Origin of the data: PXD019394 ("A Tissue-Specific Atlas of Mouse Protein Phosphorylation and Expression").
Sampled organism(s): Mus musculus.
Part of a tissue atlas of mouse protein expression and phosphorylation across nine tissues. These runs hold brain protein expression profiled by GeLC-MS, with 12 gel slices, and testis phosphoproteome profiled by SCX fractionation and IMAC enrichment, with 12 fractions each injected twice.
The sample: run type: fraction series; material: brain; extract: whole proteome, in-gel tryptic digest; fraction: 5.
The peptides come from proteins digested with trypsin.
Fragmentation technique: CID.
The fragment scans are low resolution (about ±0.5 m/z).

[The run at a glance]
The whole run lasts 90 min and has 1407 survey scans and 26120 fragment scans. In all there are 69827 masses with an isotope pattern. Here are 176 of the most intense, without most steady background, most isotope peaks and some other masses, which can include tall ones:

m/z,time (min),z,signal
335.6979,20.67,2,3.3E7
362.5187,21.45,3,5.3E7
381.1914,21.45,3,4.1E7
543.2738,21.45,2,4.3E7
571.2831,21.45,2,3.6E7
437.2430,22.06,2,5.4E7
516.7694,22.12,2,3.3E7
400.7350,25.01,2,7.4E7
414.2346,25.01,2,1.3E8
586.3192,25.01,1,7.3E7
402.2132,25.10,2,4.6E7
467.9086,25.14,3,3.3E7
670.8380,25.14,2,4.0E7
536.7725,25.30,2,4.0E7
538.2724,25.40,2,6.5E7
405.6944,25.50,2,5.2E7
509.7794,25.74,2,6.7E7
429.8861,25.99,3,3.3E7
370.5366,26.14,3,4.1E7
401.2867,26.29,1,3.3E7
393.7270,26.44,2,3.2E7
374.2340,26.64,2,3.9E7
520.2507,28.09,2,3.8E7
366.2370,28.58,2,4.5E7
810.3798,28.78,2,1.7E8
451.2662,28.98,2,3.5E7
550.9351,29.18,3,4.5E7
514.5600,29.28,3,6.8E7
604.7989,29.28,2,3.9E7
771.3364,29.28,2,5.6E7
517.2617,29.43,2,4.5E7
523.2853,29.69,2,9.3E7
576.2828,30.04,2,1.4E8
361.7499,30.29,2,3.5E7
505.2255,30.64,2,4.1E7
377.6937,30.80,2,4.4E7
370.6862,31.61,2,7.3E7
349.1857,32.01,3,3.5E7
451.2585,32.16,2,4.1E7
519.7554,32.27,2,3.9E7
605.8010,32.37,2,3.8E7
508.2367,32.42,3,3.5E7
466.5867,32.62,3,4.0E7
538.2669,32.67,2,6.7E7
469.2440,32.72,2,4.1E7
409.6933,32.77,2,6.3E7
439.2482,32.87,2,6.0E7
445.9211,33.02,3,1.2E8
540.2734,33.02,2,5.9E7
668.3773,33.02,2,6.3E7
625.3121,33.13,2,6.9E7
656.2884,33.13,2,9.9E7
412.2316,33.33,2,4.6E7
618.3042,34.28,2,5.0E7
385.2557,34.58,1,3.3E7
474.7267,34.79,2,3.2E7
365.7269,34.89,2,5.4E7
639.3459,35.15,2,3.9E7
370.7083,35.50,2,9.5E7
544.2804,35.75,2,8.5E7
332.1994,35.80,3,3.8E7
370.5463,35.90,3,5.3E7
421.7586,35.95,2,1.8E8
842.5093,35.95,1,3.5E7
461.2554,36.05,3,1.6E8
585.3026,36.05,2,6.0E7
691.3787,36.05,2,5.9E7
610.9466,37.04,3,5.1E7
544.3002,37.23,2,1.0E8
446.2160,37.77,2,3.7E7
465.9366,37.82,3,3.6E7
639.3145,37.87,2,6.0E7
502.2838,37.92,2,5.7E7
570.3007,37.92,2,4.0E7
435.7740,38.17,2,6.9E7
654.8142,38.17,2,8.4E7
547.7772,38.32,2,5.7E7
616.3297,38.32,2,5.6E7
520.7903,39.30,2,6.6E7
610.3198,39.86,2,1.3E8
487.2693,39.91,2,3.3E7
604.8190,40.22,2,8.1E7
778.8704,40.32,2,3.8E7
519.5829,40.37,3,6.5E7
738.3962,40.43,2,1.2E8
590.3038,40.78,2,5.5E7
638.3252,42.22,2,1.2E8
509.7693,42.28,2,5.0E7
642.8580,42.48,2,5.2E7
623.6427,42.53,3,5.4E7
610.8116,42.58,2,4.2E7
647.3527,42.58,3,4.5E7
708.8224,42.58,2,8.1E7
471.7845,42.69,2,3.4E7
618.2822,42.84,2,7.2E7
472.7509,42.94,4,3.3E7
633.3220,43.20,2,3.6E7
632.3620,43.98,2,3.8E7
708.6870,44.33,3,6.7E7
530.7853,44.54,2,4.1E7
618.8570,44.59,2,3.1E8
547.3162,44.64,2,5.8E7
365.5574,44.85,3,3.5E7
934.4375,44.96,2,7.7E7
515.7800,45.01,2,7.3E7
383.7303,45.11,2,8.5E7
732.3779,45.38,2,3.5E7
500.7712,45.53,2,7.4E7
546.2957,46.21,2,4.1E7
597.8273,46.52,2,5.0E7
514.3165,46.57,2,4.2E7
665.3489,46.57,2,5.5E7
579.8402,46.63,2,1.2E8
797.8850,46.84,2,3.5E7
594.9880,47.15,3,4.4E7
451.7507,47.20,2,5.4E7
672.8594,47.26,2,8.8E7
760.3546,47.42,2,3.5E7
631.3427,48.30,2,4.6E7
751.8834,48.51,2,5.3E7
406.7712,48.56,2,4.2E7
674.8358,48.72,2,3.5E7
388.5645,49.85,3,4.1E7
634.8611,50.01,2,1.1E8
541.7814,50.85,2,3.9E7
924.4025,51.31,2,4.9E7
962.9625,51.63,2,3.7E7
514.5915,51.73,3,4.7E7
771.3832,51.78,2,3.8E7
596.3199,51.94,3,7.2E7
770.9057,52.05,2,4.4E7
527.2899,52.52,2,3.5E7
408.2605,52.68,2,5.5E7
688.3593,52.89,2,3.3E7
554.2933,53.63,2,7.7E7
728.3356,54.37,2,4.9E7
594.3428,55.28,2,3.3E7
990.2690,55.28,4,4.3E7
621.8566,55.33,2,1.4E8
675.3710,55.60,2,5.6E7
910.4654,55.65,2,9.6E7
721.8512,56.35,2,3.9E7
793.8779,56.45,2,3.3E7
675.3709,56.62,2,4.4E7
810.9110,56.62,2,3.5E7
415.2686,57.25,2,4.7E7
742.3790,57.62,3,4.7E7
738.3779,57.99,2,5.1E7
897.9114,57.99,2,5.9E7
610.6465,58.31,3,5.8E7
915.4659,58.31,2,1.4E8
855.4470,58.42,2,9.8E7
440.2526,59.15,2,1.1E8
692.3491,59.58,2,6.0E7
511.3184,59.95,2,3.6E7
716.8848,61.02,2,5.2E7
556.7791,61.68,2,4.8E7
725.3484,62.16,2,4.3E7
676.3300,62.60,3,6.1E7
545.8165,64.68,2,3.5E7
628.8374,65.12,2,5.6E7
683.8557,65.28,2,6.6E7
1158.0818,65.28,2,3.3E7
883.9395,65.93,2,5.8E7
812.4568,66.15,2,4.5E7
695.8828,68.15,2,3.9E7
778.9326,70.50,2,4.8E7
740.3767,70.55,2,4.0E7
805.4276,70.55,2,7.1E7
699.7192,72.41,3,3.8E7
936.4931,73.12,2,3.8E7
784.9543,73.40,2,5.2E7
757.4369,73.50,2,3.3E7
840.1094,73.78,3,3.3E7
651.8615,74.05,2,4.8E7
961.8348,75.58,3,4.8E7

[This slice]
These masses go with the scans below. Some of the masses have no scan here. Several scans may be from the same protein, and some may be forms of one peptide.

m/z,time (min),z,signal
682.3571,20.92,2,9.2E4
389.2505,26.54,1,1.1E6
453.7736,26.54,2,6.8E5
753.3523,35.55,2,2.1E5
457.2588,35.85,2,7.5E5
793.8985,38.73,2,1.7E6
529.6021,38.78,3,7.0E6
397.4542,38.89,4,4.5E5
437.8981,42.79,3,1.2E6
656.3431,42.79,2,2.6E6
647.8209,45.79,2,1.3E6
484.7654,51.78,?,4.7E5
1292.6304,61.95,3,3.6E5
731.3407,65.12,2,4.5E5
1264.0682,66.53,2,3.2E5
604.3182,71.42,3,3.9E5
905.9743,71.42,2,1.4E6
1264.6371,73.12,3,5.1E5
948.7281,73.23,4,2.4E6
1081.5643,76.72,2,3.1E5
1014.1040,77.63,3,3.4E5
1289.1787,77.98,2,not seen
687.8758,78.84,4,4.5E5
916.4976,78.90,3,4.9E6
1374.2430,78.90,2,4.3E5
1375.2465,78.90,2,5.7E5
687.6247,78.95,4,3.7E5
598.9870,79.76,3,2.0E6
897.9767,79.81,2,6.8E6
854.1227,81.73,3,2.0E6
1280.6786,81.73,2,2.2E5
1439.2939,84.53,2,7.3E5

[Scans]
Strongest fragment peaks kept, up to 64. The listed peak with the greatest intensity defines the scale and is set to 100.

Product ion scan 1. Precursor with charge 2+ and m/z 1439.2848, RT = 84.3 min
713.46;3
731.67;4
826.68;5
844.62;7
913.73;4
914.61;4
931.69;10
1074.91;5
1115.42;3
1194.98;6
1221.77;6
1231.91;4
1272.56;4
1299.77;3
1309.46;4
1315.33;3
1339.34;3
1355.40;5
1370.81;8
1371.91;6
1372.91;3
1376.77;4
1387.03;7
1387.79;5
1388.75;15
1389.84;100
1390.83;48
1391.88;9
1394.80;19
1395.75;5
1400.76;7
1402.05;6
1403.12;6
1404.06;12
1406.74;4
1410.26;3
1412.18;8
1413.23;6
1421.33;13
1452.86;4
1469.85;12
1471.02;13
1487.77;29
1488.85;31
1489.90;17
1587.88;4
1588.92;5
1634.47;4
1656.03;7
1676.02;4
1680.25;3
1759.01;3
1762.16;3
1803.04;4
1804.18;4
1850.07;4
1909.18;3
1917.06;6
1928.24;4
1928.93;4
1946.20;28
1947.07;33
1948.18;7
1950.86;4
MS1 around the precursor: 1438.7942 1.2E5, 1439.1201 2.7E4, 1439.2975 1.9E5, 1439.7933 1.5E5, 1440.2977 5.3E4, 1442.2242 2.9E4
Proposed sequence: TFQLQLLSPSSSVVPAFNTGTITQ(deam)VIK, 45% / TFQLQLLSPSSSVVPAFN(deam)TGTITQVIK, 20% / TFQLQLLSPSSSVVPAFNTGTITQVIK via the M+1 peak, 15%
From: AP-1 complex subunit gamma-1 (Ap1g1, P22892), if the peptide is right
Annotated peaks for the leading candidate:
713.46 b6-H2O
731.67 b6
826.68 b7-H2O
844.62 b7
913.73 b8-H2O
914.61 b8-NH3
931.69 b8
1315.33 y25^2
1370.81 b13-H2O
1388.75 b13
1390.83 y13
1391.88 y13 M+1
1469.85 b14-H2O
1471.02 b14-NH3
1487.77 b14
1488.85 b14 M+1
1588.92 y15
1656.03 b16
1676.02 y16
1803.04 b17
1804.18 b17 M+1
1850.07 y18
1917.06 b18
1947.07 y19
1948.18 y19 M+1

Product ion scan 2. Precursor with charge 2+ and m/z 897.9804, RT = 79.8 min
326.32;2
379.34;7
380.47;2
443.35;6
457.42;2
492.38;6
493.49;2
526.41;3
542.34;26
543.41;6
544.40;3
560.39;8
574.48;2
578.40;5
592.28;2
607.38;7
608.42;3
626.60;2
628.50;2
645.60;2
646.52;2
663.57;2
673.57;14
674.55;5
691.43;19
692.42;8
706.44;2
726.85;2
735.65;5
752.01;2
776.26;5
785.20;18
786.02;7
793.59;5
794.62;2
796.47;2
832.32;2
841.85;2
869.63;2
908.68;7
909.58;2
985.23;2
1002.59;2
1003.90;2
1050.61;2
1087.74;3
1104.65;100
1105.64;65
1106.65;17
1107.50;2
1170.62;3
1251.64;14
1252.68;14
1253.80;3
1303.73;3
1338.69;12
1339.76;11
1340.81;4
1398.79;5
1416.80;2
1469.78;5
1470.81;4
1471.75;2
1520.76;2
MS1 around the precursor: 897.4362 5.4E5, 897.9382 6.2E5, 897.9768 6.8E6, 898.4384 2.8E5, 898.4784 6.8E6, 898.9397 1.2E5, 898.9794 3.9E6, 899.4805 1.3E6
Proposed sequence: IIVMSFPVDSVDIGFR, 99%
From: Auxilin (Dnajc6, Q80TZ3)
Annotated peaks:
326.32 b3
379.34 y3
380.47 y3 M+1
457.42 b4
492.38 y4
493.49 y4 M+1
526.41 b5-H2O
607.38 y5
608.42 y5 M+1
663.57 a6
673.57 b6-H2O
674.55 b6-H2O M+1
691.43 b6
692.42 b6 M+1
706.44 y6
735.65 y13^2
785.20 y14^2
793.59 y7
794.62 y7 M+1
869.63 b8-H2O
1002.59 b9
1104.65 y10
1105.64 y10 M+1
1170.62 b11-H2O
1251.64 y11
1252.68 y11 M+1
1303.73 b12
1338.69 y12
1339.76 y12 M+1
1398.79 b13-H2O
1416.80 b13
1469.78 y13
1470.81 y13 M+1

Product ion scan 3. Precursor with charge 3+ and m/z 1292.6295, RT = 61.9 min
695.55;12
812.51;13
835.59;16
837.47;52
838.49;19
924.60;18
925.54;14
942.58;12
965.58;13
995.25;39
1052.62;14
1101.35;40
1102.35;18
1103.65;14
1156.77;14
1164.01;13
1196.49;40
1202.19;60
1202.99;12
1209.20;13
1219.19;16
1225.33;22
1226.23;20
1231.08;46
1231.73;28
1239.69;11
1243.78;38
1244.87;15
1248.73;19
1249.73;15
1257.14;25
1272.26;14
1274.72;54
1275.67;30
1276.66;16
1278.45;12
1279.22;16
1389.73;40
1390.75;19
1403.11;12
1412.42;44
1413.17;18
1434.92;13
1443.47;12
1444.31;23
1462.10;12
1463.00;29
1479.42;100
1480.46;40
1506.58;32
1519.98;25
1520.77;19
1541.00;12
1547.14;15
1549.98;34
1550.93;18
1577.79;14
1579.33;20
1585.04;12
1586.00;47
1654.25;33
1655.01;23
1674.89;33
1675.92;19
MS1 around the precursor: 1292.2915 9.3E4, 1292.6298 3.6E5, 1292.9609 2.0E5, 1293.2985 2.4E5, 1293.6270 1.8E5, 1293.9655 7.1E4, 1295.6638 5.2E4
Proposed sequence: SPSPTVHASSTPAVN(deam)IQPDIAGGWDWHTKPGGFGMGSK, 50% / SPSPTVHASSTPAVNIQPDIAGGWDWHTKPGGFGMGSK via the M+1 peak, 30% / SPSPTVHASSTPAVNIQ(deam)PDIAGGWDWHTKPGGFGMGSK, 10%
From: Auxilin (Dnajc6, Q80TZ3)
Annotated peaks for the leading candidate:
695.55 y13^2
837.47 y9
838.49 y9 M+1
965.58 y10
995.25 y19^2
1052.62 y20^2 or b11
1101.35 y21^2
1279.22 y24^2
1389.73 y13
1390.75 y13 M+1
1412.42 y27^2
1506.58 y29^2
1549.98 y30^2
1586.00 y31^2
1654.25 y32^2

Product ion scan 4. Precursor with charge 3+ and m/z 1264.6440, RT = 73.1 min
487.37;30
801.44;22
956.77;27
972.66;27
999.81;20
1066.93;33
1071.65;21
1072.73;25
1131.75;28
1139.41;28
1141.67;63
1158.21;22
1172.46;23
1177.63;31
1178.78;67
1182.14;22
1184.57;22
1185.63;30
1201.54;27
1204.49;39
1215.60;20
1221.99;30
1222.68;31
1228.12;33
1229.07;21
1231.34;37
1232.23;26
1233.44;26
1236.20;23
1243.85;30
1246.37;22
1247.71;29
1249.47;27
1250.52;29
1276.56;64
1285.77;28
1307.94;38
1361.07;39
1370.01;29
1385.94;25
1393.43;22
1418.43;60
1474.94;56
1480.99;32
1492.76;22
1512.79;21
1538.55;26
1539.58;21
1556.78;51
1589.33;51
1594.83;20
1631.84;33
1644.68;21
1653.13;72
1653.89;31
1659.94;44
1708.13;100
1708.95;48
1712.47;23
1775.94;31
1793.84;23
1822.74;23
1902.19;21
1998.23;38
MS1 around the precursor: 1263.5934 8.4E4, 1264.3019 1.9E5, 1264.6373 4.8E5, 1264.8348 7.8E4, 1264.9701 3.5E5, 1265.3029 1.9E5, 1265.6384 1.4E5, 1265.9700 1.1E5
Proposed sequence: FTKPELDAC(cam)DVPEKYPQLFQVTLDIEVQPQDK via the M+1 peak, 75% / FTKPELDAC(cam)DVPEKYPQ(deam)LFQVTLDIEVQPQDK, 20%
From: Auxilin (Dnajc6, Q80TZ3)
Annotated peaks for the leading candidate:
487.37 y4
956.77 y8
999.81 y17^2
1066.93 b18^2
1071.65 y9
1177.63 b10
1184.57 y10
1204.49 b20^2
1215.60 y31^3 or b31^3
1249.47 y21-H2O^2
1276.56 b11
1285.77 y11
1307.94 y22^2
1361.07 b23^2
1418.43 b24^2
1474.94 b25^2
1480.99 y25^2
1512.79 y13
1538.55 y26^2
1594.83 y27^2
1653.13 b28^2
1659.94 y14
1708.13 y29^2
1775.94 b15-H2O
1793.84 b15
1822.74 y31^2
1998.23 y17

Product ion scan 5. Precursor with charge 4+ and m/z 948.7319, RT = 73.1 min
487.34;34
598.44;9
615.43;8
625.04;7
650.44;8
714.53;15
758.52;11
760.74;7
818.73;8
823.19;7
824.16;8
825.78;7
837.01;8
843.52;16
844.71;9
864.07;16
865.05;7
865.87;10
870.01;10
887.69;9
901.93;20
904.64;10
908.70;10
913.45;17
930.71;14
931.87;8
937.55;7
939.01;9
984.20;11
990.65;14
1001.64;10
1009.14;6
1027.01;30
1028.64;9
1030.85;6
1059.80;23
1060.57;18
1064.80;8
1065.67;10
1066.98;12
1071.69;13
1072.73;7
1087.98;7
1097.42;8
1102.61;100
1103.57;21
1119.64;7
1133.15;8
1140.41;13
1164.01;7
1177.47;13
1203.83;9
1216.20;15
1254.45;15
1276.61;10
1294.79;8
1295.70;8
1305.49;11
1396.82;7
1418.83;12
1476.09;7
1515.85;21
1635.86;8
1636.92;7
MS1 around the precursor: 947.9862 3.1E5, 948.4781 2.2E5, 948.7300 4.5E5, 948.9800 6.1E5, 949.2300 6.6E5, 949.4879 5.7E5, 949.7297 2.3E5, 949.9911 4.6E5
Proposed sequence: FTKPELDAC(cam)DVPEKYPQLFQVTLDIEVQPQDK via the M+1 peak, 65% / FTKPELDAC(cam)DVPEKYPQ(deam)LFQVTLDIEVQPQDK, 15% / FTKPELDAC(cam)DVPEKYPQLFQ(deam)VTLDIEVQPQDK, 5%
From: Auxilin (Dnajc6, Q80TZ3)
Annotated peaks for the leading candidate:
487.34 y4
598.44 y5-NH3
615.43 y5
714.53 y6
760.74 b19^3
843.52 y7
844.71 y7 M+1
870.01 b22^3
990.65 y17-H2O^2
1059.80 b27^3
1066.98 b18^2
1071.69 y9
1072.73 y9 M+1
1102.61 b28^3
1140.41 b19^2
1177.47 b10 or b30^3
1276.61 b11

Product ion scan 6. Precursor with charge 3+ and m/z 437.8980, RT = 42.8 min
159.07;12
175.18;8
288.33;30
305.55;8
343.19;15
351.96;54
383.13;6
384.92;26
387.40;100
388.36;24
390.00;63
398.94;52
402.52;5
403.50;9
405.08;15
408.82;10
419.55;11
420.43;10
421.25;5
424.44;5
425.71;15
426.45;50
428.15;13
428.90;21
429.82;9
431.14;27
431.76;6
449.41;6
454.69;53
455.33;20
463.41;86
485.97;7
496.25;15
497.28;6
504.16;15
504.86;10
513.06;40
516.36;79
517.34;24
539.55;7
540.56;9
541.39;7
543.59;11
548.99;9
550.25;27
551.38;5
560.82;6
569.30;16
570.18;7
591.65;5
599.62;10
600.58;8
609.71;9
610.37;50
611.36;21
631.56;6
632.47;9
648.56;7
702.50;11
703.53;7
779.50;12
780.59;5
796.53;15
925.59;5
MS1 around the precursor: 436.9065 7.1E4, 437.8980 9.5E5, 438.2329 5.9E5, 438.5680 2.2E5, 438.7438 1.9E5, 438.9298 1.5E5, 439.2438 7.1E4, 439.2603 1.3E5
Proposed sequence: HLTSGNWEVIR, 99%
From: Inactive dipeptidyl peptidase 10 (Dpp10, Q6NXK7)
Annotated peaks:
159.07 immonium W
175.18 y1
288.33 y2
351.96 y5^2
387.40 y3
388.36 y3 M+1
390.00 b7-H2O^2
398.94 b7^2
408.82 y6^2
463.41 b8^2
496.25 b5
497.28 b5 M+1
513.06 b9^2
516.36 y4
517.34 y4 M+1
569.30 b10^2
610.37 b6
611.36 b6 M+1
702.50 y5
796.53 b7
925.59 b8

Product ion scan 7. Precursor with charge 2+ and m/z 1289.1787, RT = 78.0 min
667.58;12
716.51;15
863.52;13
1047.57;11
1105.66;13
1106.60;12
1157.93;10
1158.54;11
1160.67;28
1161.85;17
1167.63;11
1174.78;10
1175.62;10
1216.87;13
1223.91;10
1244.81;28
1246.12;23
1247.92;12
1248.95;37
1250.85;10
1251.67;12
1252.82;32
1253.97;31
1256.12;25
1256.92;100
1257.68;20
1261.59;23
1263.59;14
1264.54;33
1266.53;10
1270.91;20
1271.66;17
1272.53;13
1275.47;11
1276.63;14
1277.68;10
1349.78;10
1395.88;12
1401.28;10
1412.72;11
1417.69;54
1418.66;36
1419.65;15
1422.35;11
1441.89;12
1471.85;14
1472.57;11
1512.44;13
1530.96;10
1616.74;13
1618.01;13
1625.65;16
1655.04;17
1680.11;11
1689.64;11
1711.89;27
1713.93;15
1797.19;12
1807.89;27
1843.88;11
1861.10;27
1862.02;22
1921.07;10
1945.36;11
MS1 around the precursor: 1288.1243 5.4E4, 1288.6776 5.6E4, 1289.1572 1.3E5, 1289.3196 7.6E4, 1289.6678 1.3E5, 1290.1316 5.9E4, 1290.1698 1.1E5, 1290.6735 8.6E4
Proposed sequence: LYVVNLYGPTHTLELM(ox)PPDIFK via the M+1 peak, 70%
From: Inactive dipeptidyl peptidase 10 (Dpp10, Q6NXK7), if the peptide is right
Annotated peaks:
716.51 y6
863.52 y7
1105.66 y9
1471.85 b13
1655.04 y14
1711.89 y15
1713.93 b15
1861.10 b16
1862.02 b16 M+1

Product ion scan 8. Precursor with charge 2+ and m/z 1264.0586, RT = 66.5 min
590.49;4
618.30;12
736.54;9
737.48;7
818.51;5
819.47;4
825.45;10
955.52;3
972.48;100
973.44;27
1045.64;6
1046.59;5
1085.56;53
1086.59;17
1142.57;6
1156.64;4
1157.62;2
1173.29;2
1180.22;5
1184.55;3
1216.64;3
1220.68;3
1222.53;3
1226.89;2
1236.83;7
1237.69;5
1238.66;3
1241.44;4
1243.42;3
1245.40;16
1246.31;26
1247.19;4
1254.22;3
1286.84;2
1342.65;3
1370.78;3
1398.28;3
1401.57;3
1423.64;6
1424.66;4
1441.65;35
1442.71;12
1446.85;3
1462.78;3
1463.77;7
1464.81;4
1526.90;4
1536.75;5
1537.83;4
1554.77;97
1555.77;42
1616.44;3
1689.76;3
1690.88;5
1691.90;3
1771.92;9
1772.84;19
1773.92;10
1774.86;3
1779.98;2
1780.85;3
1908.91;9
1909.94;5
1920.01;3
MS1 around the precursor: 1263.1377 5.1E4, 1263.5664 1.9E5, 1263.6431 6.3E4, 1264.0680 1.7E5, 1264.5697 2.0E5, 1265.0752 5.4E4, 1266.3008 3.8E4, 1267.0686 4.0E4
Proposed sequence: FFSDC(cam)LKEEVSVLPQEPEEDE via the M+1 peak, 85%
From: Inactive dipeptidyl peptidase 10 (Dpp10, Q6NXK7)
Annotated peaks:
618.30 y5
972.48 y8
973.44 y8 M+1
1085.56 y9
1086.59 y9 M+1
1156.64 b9
1157.62 b9 M+1
1184.55 y10
1342.65 b11
1370.78 y12
1423.64 b12-H2O
1441.65 b12
1442.71 b12 M+1
1536.75 b13-H2O
1554.77 b13
1555.77 b13 M+1
1779.98 b15
1780.85 b15 M+1
1908.91 b16
1909.94 b16 M+1

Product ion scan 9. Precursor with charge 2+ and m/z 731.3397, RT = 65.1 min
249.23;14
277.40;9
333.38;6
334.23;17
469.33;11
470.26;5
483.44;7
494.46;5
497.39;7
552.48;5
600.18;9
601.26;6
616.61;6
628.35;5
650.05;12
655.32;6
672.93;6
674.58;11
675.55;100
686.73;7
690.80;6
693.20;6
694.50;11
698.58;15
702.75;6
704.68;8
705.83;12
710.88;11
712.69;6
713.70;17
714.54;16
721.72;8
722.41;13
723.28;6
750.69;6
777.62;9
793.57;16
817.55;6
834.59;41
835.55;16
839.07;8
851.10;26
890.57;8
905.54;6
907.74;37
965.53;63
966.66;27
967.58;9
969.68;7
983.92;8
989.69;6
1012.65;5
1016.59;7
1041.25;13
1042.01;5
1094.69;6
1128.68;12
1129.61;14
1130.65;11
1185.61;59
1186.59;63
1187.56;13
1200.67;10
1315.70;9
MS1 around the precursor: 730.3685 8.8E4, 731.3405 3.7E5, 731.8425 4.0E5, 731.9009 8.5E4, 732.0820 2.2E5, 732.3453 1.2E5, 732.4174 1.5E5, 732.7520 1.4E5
Proposed sequence: YLGYMC(cam)DLLADK, 99%
From: Auxilin (Dnajc6, Q80TZ3)
Annotated peaks:
249.23 a2
277.40 b2
333.38 y3
334.23 b3
469.33 a4
483.44 y8^2
497.39 b4
628.35 b5
650.05 y11^2
674.58 y6
722.41 precursor-H2O^2
817.55 y7-NH3
834.59 y7
835.55 y7 M+1
965.53 y8
966.66 y8 M+1
1016.59 b8
1128.68 y9
1129.61 b9
1130.65 b9 M+1
1185.61 y10
1200.67 b10
1315.70 b11

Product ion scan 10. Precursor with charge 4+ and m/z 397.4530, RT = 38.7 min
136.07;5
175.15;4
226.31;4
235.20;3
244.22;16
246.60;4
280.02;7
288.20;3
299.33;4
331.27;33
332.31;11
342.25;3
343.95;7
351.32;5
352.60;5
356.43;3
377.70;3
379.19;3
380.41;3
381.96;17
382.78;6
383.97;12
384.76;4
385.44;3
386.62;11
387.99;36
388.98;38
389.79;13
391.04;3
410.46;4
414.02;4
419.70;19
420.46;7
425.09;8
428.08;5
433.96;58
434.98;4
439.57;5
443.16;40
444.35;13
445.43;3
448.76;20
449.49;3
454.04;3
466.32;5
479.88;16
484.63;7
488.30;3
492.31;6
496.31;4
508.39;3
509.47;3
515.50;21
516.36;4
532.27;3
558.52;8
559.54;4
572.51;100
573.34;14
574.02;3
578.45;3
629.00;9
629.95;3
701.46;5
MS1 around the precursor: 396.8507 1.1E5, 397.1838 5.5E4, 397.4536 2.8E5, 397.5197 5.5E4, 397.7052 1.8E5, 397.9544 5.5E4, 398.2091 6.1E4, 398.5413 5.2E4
Proposed sequence: HLDHYTVYNLSPK, 95%
From: Auxilin (Dnajc6, Q80TZ3)
Annotated peaks:
136.07 immonium Y
244.22 y2
331.27 y3
381.96 b9^3
419.70 b10^3
433.96 b7^2
448.76 b11^3
515.50 b8^2
558.52 y5
559.54 y5 M+1
572.51 b9^2
629.00 b10^2

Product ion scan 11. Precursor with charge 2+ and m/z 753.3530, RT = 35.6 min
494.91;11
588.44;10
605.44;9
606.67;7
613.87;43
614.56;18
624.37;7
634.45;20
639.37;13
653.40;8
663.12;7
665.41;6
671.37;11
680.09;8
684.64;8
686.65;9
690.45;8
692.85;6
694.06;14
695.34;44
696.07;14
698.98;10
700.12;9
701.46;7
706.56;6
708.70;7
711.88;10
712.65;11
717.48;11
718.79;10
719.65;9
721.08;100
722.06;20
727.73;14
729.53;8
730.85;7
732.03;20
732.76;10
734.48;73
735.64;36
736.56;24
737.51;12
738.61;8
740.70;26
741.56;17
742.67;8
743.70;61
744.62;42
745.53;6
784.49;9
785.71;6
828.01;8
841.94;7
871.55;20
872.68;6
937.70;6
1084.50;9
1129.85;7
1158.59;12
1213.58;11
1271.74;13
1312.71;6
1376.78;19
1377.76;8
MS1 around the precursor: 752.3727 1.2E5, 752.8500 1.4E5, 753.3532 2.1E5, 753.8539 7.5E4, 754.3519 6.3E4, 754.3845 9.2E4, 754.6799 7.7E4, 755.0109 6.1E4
Proposed sequence: KYEM(ox)TSDTWLSK via the M+1 peak, 99%
From: Inactive dipeptidyl peptidase 10 (Dpp10, Q6NXK7)
Annotated peaks:
634.45 y5
743.70 precursor-H2O^2
871.55 b7
872.68 b7 M+1
937.70 y8
1084.50 y9
1158.59 b9
1213.58 y10
1271.74 b10
1376.78 y11
1377.76 y11 M+1

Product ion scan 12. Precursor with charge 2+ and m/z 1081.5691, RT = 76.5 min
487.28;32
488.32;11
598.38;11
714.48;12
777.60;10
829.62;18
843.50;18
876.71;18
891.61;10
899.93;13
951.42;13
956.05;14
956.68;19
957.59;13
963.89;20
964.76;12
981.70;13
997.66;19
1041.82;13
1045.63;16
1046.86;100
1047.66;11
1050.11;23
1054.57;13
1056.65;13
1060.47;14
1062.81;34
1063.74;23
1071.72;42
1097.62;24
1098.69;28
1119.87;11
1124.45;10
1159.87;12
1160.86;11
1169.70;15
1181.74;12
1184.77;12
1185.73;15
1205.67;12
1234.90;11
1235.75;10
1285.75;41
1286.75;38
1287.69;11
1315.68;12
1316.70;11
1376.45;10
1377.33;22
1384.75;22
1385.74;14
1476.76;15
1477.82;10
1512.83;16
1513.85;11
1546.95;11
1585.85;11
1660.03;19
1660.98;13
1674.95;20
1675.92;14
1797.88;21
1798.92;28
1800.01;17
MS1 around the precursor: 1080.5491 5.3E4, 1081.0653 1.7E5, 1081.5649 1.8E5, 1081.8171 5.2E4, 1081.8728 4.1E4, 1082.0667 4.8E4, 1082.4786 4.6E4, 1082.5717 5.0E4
Proposed sequence: YPQLFQVTLDIEVQPQDK via the M+1 peak, 99%
From: Auxilin (Dnajc6, Q80TZ3)
Annotated peaks:
487.28 y4
488.32 y4 M+1
598.38 y5-NH3
714.48 y6
777.60 b6
843.50 y7
956.68 y8
957.59 y8 M+1
1054.57 y9-NH3
1071.72 y9
1184.77 y10
1205.67 b10
1285.75 y11
1286.75 y11 M+1
1384.75 y12
1385.74 y12 M+1
1512.83 y13
1513.85 y13 M+1
1546.95 b13
1660.03 y14
1660.98 y14 M+1
1674.95 b14
1675.92 b14 M+1

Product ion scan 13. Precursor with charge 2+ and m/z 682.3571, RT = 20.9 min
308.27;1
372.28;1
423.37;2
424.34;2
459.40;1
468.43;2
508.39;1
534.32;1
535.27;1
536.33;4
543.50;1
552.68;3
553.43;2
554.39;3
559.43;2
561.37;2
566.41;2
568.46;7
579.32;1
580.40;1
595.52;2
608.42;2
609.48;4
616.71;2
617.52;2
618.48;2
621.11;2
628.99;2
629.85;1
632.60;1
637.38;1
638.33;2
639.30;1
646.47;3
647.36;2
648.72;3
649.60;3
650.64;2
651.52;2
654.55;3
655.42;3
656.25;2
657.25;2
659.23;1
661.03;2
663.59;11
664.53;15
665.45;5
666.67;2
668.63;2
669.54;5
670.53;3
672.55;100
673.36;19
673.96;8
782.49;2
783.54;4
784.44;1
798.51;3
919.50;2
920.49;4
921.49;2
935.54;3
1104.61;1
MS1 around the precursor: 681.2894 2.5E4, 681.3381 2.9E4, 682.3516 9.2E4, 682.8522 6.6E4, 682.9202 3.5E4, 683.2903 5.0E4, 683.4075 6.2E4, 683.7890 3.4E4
Proposed sequence: VESLHEQHSGLK, 90%
From: Tyrosine-protein phosphatase non-receptor type 3 (Ptpn3, A2ALK8)
Annotated peaks:
468.43 y8^2
568.46 y10^2
669.54 y6
670.53 y6 M+1
798.51 y7
935.54 y8

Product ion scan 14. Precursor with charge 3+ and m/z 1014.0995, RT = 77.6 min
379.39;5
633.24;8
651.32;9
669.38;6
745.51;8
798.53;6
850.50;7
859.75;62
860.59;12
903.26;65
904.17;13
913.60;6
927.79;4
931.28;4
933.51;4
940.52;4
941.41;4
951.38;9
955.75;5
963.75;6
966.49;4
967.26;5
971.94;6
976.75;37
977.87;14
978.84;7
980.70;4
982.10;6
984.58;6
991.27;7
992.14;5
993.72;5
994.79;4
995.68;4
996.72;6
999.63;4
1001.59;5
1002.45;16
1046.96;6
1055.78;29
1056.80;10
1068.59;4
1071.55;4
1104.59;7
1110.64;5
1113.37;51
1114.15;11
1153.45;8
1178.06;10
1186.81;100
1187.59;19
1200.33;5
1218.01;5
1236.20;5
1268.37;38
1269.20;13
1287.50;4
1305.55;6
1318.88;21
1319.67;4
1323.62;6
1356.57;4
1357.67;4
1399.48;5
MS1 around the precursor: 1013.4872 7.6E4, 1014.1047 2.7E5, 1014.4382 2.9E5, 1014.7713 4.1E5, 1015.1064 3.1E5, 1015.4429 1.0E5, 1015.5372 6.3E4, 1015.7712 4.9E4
Proposed sequence: EDC(cam)TYFDASFSPMNQHFLLFC(cam)EGPK, 99%
From: Inactive dipeptidyl peptidase 10 (Dpp10, Q6NXK7)
Annotated peaks:
651.32 b5-H2O or y16^3
669.38 b5
745.51 y12^2
859.75 y14^2
903.26 y15^2
931.28 b7
976.75 y16^2
1002.45 b8
1055.78 y18^2
1110.64 y9
1113.37 y19^2
1186.81 y20^2
1268.37 y21^2
1305.55 b11-H2O
1318.88 y22^2
1323.62 b11

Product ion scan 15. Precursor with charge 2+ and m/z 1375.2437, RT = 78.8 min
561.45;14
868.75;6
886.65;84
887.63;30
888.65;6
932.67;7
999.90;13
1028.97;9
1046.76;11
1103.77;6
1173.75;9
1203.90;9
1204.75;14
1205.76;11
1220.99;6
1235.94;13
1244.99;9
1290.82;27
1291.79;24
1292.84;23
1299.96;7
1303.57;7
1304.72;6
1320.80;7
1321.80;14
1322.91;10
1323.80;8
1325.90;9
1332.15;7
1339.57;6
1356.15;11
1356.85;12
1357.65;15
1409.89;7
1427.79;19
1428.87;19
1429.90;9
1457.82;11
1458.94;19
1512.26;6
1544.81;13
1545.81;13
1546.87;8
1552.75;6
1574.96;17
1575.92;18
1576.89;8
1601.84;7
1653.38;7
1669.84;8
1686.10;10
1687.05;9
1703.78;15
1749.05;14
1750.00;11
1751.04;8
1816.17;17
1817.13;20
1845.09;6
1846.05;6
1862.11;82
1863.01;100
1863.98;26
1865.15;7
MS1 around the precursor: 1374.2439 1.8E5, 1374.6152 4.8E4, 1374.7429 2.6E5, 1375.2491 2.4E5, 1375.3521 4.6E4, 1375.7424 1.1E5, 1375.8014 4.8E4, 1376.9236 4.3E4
Proposed sequence: VTNTQIFQLQFHSGFIPLDTTVLK via the M+2 peak, 50% / VTNTQIFQLQ(deam)FHSGFIPLDTTVLK via the M+1 peak, 25% / VTN(deam)TQIFQLQFHSGFIPLDTTVLK via the M+1 peak, 5%
From: Auxilin (Dnajc6, Q80TZ3)
Annotated peaks for the leading candidate:
561.45 y5
868.75 y8-H2O
886.65 y8
887.63 y8 M+1
932.67 b8
999.90 y9
1173.75 b10
1203.90 y11
1244.99 b22^2
1290.82 y12
1291.79 y12 M+1
1303.57 b11-NH3
1304.72 b11-NH3 M+1
1320.80 b11
1409.89 y13-H2O
1427.79 y13
1428.87 y13 M+1
1457.82 b12
1544.81 b13
1545.81 b13 M+1
1574.96 y14
1575.92 y14 M+1
1601.84 b14
1749.05 b15
1750.00 b15 M+1
1816.17 y16
1817.13 y16 M+1
1845.09 b16-NH3
1846.05 b16-NH3 M+1
1862.11 b16
1863.01 b16 M+1

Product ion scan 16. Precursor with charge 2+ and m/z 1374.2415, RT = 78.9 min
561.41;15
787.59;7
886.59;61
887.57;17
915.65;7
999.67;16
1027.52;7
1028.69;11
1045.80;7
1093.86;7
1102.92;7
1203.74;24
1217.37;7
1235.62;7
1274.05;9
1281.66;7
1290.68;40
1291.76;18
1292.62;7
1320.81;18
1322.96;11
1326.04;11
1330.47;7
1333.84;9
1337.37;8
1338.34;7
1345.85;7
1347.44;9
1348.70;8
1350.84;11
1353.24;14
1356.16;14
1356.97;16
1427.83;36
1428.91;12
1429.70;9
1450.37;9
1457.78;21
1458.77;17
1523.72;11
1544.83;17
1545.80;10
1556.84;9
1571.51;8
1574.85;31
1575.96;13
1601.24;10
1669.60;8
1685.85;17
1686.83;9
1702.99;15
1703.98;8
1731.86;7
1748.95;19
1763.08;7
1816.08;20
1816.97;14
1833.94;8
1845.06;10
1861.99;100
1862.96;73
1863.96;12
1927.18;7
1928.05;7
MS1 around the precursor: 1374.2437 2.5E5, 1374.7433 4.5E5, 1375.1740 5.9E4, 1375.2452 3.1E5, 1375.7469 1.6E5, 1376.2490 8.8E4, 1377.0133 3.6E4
Proposed sequence: VTNTQIFQLQFHSGFIPLDTTVLK, 99%
From: Auxilin (Dnajc6, Q80TZ3)
Annotated peaks:
561.41 y5
787.59 b7-NH3
886.59 y8
887.57 y8 M+1
915.65 b8-NH3
999.67 y9
1027.52 b9-H2O
1028.69 b9-NH3
1045.80 b9
1102.92 y19^2
1203.74 y11
1217.37 y21^2
1290.68 y12
1291.76 y12 M+1
1320.81 b11
1427.83 y13
1428.91 y13 M+1
1457.78 b12
1458.77 b12 M+1
1544.83 b13
1545.80 b13 M+1
1556.84 y14-H2O
1574.85 y14
1575.96 y14 M+1
1685.85 y15-NH3
1686.83 y15-NH3 M+1
1702.99 y15
1703.98 y15 M+1
1731.86 b15-NH3
1748.95 b15
1816.08 y16
1816.97 y16 M+1
1833.94 a16
1845.06 b16-NH3
1861.99 b16
1862.96 b16 M+1
1927.18 y17-NH3
1928.05 y17-NH3 M+1

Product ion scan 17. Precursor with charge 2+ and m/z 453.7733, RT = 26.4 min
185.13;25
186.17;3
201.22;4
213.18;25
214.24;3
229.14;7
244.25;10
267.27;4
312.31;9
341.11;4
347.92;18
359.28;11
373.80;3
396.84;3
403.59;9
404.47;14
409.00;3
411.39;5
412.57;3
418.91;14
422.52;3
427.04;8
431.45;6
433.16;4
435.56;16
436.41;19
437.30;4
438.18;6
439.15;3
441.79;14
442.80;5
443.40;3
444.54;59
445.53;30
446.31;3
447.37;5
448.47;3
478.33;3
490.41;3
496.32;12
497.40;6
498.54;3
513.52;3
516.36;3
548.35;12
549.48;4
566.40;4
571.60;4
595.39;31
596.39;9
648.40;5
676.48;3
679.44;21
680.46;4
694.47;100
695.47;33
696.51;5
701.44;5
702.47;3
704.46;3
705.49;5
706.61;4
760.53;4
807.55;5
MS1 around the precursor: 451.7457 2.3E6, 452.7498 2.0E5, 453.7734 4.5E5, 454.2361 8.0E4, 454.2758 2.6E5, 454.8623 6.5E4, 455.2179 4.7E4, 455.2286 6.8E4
Proposed sequence: VLVVHPDK, 99%
From: Auxilin (Dnajc6, Q80TZ3) (or a close relative)
Annotated peaks:
185.13 a2
213.18 b2
244.25 y2-H2O
312.31 b3
347.92 y6^2
359.28 y3
404.47 y7^2
411.39 b4
444.54 precursor-H2O^2
478.33 y4-H2O
496.32 y4
548.35 b5
549.48 b5 M+1
595.39 y5
596.39 y5 M+1
676.48 y6-H2O
694.47 y6
695.47 y6 M+1
760.53 b7
807.55 y7

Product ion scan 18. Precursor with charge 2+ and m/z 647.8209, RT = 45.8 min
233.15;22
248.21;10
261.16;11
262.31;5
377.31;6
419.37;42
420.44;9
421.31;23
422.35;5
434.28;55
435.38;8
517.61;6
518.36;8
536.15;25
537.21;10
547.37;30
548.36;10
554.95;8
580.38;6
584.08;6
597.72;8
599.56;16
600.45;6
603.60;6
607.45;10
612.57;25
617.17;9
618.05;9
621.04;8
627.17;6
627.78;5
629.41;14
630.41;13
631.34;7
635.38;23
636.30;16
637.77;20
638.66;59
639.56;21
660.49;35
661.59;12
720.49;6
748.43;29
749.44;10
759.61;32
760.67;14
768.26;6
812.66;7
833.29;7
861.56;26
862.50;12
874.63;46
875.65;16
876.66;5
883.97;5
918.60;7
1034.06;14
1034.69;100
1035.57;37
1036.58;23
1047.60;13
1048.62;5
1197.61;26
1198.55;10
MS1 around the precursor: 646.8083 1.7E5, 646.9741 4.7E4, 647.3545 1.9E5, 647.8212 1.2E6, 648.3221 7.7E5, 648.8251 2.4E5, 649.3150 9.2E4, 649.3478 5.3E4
Proposed sequence: PYC(cam)DVLIGETK, 99%
From: Auxilin (Dnajc6, Q80TZ3)
Annotated peaks:
233.15 a2
248.21 y2
261.16 b2
377.31 y3
421.31 b3
422.35 b3 M+1
434.28 y4
435.38 y4 M+1
518.36 b4-H2O
536.15 b4
537.21 b4 M+1
547.37 y5
548.36 y5 M+1
599.56 y10^2
635.38 b5
638.66 precursor-H2O^2
660.49 y6
661.59 y6 M+1
720.49 a6
748.43 b6
749.44 b6 M+1
759.61 y7
760.67 y7 M+1
861.56 b7
862.50 b7 M+1
874.63 y8
875.65 y8 M+1
918.60 b8
1034.69 y9
1035.57 y9 M+1
1047.60 b9
1048.62 b9 M+1
1197.61 y10
1198.55 y10 M+1

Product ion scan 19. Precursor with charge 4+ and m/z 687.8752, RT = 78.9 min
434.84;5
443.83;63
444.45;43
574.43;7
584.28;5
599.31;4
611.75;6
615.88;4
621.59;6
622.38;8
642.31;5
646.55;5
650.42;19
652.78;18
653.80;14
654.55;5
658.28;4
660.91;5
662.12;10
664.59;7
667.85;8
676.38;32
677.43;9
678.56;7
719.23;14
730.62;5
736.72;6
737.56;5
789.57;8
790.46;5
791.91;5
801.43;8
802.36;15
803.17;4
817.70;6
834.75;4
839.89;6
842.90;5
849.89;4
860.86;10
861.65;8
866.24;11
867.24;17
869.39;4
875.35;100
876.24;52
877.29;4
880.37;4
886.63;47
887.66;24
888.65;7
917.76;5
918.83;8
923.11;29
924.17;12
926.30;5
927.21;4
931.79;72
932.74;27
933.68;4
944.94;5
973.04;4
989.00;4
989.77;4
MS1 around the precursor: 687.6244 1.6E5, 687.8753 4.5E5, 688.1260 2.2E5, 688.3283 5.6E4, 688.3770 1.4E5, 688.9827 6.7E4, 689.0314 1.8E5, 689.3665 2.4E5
Proposed sequence: VTNTQIFQLQFHSGFIPLDTTVLK via the M+1 peak, 65% / VTN(deam)TQIFQLQFHSGFIPLDTTVLK, 10% / VTNTQIFQLQ(deam)FHSGFIPLDTTVLK, 5%
From: Auxilin (Dnajc6, Q80TZ3), if the peptide is right
Annotated peaks for the leading candidate:
443.83 y8^2
676.38 y6
677.43 y6 M+1
789.57 y7
790.46 y7 M+1
866.24 b15-H2O^2
875.35 b15^2
886.63 y8
887.66 y8 M+1
931.79 b16^2

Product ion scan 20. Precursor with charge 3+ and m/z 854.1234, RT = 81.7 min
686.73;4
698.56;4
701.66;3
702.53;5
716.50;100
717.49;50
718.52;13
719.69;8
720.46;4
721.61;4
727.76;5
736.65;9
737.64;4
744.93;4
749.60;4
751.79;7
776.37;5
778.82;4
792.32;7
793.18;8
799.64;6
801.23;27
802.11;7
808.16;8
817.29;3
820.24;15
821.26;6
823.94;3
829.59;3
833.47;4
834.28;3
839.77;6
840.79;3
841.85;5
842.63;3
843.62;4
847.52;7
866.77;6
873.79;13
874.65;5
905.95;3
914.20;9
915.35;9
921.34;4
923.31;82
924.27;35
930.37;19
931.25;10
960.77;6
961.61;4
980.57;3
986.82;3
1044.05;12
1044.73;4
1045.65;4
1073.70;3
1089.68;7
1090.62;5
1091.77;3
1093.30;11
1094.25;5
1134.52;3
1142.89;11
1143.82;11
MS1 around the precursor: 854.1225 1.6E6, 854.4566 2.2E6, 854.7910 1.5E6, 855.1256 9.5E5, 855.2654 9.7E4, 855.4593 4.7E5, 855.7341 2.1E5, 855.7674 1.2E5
Proposed sequence: LYVVNLYGPTHTLELMPPDIFK, 99%
From: Inactive dipeptidyl peptidase 10 (Dpp10, Q6NXK7)
Annotated peaks:
702.53 b6
716.50 y6
717.49 y6 M+1
736.65 b13^2
801.23 b14^2
820.24 y14^2
914.20 b16-H2O^2
923.31 b16^2
930.37 y16^2
1089.68 y9
1090.62 y9 M+1
1093.30 y19^2
1142.89 y20^2

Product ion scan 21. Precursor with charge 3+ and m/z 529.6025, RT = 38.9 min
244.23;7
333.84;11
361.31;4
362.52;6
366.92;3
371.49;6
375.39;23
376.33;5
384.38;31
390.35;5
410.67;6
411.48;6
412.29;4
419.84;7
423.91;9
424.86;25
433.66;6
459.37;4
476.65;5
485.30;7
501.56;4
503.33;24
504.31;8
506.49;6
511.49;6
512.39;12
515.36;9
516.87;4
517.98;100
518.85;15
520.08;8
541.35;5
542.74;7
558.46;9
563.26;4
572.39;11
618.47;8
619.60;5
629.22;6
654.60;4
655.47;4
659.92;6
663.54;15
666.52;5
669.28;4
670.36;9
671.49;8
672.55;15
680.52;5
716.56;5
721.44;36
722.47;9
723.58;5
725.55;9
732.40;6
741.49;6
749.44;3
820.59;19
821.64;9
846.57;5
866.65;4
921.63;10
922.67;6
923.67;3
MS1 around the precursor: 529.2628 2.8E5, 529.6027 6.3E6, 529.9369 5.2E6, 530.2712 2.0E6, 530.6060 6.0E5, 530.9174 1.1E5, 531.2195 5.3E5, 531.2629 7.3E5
Same neutral mass as scan 10, in a different charge state and at about the same time. The peaks in common include scan 10's b8^2, b9^2, y2 and y5.
Proposed sequence: HLDHYTVYNLSPK, 99%
From: Auxilin (Dnajc6, Q80TZ3)
Annotated peaks:
244.23 y2
333.84 b5^2
361.31 y6^2
375.39 b6-H2O^2
384.38 b6^2
424.86 b7-H2O^2
485.30 b4-H2O
503.33 b4
504.31 b4 M+1
515.36 b8^2
558.46 y5
572.39 b9^2
663.54 b11-H2O^2
666.52 b5
672.55 b11^2
725.55 y12^2
749.44 b6-H2O
820.59 y7
821.64 y7 M+1
866.65 b7
921.63 y8
922.67 y8 M+1

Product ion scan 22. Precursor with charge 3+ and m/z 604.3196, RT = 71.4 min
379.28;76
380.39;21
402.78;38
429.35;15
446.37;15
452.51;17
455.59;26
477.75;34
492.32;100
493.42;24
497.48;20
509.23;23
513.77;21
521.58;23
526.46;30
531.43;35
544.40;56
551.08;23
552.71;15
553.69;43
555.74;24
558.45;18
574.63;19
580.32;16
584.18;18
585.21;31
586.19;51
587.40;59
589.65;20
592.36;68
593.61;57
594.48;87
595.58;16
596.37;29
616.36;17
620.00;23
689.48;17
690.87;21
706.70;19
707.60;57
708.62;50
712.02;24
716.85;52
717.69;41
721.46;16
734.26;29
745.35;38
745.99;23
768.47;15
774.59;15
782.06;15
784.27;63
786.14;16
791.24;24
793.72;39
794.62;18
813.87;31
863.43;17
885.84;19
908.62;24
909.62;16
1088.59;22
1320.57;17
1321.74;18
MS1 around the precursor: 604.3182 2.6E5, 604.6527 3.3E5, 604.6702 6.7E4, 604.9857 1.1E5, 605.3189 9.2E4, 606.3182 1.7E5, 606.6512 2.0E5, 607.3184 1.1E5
Against scan 2, the neutral mass is about 15.99 Da heavier. Shared peaks include scan 2's y3, y4, y6 and y7. Moved by the same mass: scan 2's b6 to 707.60.
Proposed sequence: IIVM(ox)SFPVDSVDIGFR, 90%
From: Auxilin (Dnajc6, Q80TZ3)
Annotated peaks:
379.28 y3
380.39 y3 M+1
452.51 b8^2
492.32 y4
493.42 y4 M+1
553.69 b10^2
689.48 b6-H2O or y6-NH3
706.70 y6
707.60 b6
716.85 b13^2
745.35 b14^2
793.72 y7
794.62 y7 M+1
908.62 y8
909.62 y8 M+1

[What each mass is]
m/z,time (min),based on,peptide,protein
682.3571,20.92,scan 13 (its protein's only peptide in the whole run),VESLHEQHSGLK,Ptpn3 (rests on one peptide)
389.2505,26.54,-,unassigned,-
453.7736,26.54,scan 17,VLVVHPDK,Dnajc6 (or a close relative)
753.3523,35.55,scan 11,KYEM(ox)TSDTWLSK via the M+1 peak,Dpp10
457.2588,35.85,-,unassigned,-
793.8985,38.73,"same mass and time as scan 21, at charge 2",HLDHYTVYNLSPK,Dnajc6
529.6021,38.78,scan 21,HLDHYTVYNLSPK,Dnajc6
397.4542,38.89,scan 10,HLDHYTVYNLSPK,Dnajc6
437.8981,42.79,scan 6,HLTSGNWEVIR,Dpp10
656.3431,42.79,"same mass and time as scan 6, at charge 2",HLTSGNWEVIR,Dpp10
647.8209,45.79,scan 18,PYC(cam)DVLIGETK,Dnajc6
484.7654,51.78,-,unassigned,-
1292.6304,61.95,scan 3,SPSPTVHASSTPAVN(deam)IQPDIAGGWDWHTKPGGFGMGSK (uncertain),Dnajc6
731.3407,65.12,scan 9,YLGYMC(cam)DLLADK,Dnajc6
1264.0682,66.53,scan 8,FFSDC(cam)LKEEVSVLPQEPEEDE via the M+1 peak,Dpp10
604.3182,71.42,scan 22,IIVM(ox)SFPVDSVDIGFR,Dnajc6
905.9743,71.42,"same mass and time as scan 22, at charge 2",IIVM(ox)SFPVDSVDIGFR,Dnajc6
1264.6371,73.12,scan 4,FTKPELDAC(cam)DVPEKYPQLFQVTLDIEVQPQDK via the M+1 peak (uncertain),Dnajc6
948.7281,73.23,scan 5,FTKPELDAC(cam)DVPEKYPQLFQVTLDIEVQPQDK via the M+1 peak (modification uncertain),Dnajc6
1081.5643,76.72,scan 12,YPQLFQVTLDIEVQPQDK via the M+1 peak,Dnajc6
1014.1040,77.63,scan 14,EDC(cam)TYFDASFSPMNQHFLLFC(cam)EGPK,Dpp10
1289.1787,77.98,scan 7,LYVVNLYGPTHTLELM(ox)PPDIFK via the M+1 peak (uncertain),"Dpp10, if the peptide is right"
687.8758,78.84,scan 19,VTNTQIFQLQFHSGFIPLDTTVLK via the M+1 peak (uncertain),"Dnajc6, if the peptide is right"
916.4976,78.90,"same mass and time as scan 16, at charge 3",VTNTQIFQLQFHSGFIPLDTTVLK,Dnajc6
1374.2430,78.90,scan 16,VTNTQIFQLQFHSGFIPLDTTVLK,Dnajc6
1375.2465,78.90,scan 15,VTNTQIFQLQFHSGFIPLDTTVLK via the M+2 peak (uncertain),Dnajc6
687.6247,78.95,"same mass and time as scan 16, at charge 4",VTNTQIFQLQFHSGFIPLDTTVLK,Dnajc6
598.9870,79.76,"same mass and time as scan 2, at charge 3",IIVMSFPVDSVDIGFR,Dnajc6
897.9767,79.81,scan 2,IIVMSFPVDSVDIGFR,Dnajc6
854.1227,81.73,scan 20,LYVVNLYGPTHTLELMPPDIFK,Dpp10
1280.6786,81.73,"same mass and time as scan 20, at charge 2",LYVVNLYGPTHTLELMPPDIFK,Dpp10
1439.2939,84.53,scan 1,TFQLQLLSPSSSVVPAFNTGTITQ(deam)VIK (only a guess),"Ap1g1, if the peptide is right"

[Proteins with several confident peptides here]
- Scans 2, 3, 4, 5, 9, 10, 12, 15, 16, 17, 18, 21 and 22: 9 peptides of Auxilin (Dnajc6, Q80TZ3). These scans cover residues 98-113, 127-139, 236-247, 278-288, 340-395, 641-678 and 898-905 of its 938 residues. 1 of the peptides could also come from a close relative. Scan 19 may belong here too.
- Scans 6, 8, 11, 14 and 20: 5 peptides of Inactive dipeptidyl peptidase 10 (Dpp10, Q6NXK7). These scans cover residues 295-316, 360-371, 418-428, 474-498 and 777-797 of its 797 residues. Scan 7 may belong here too.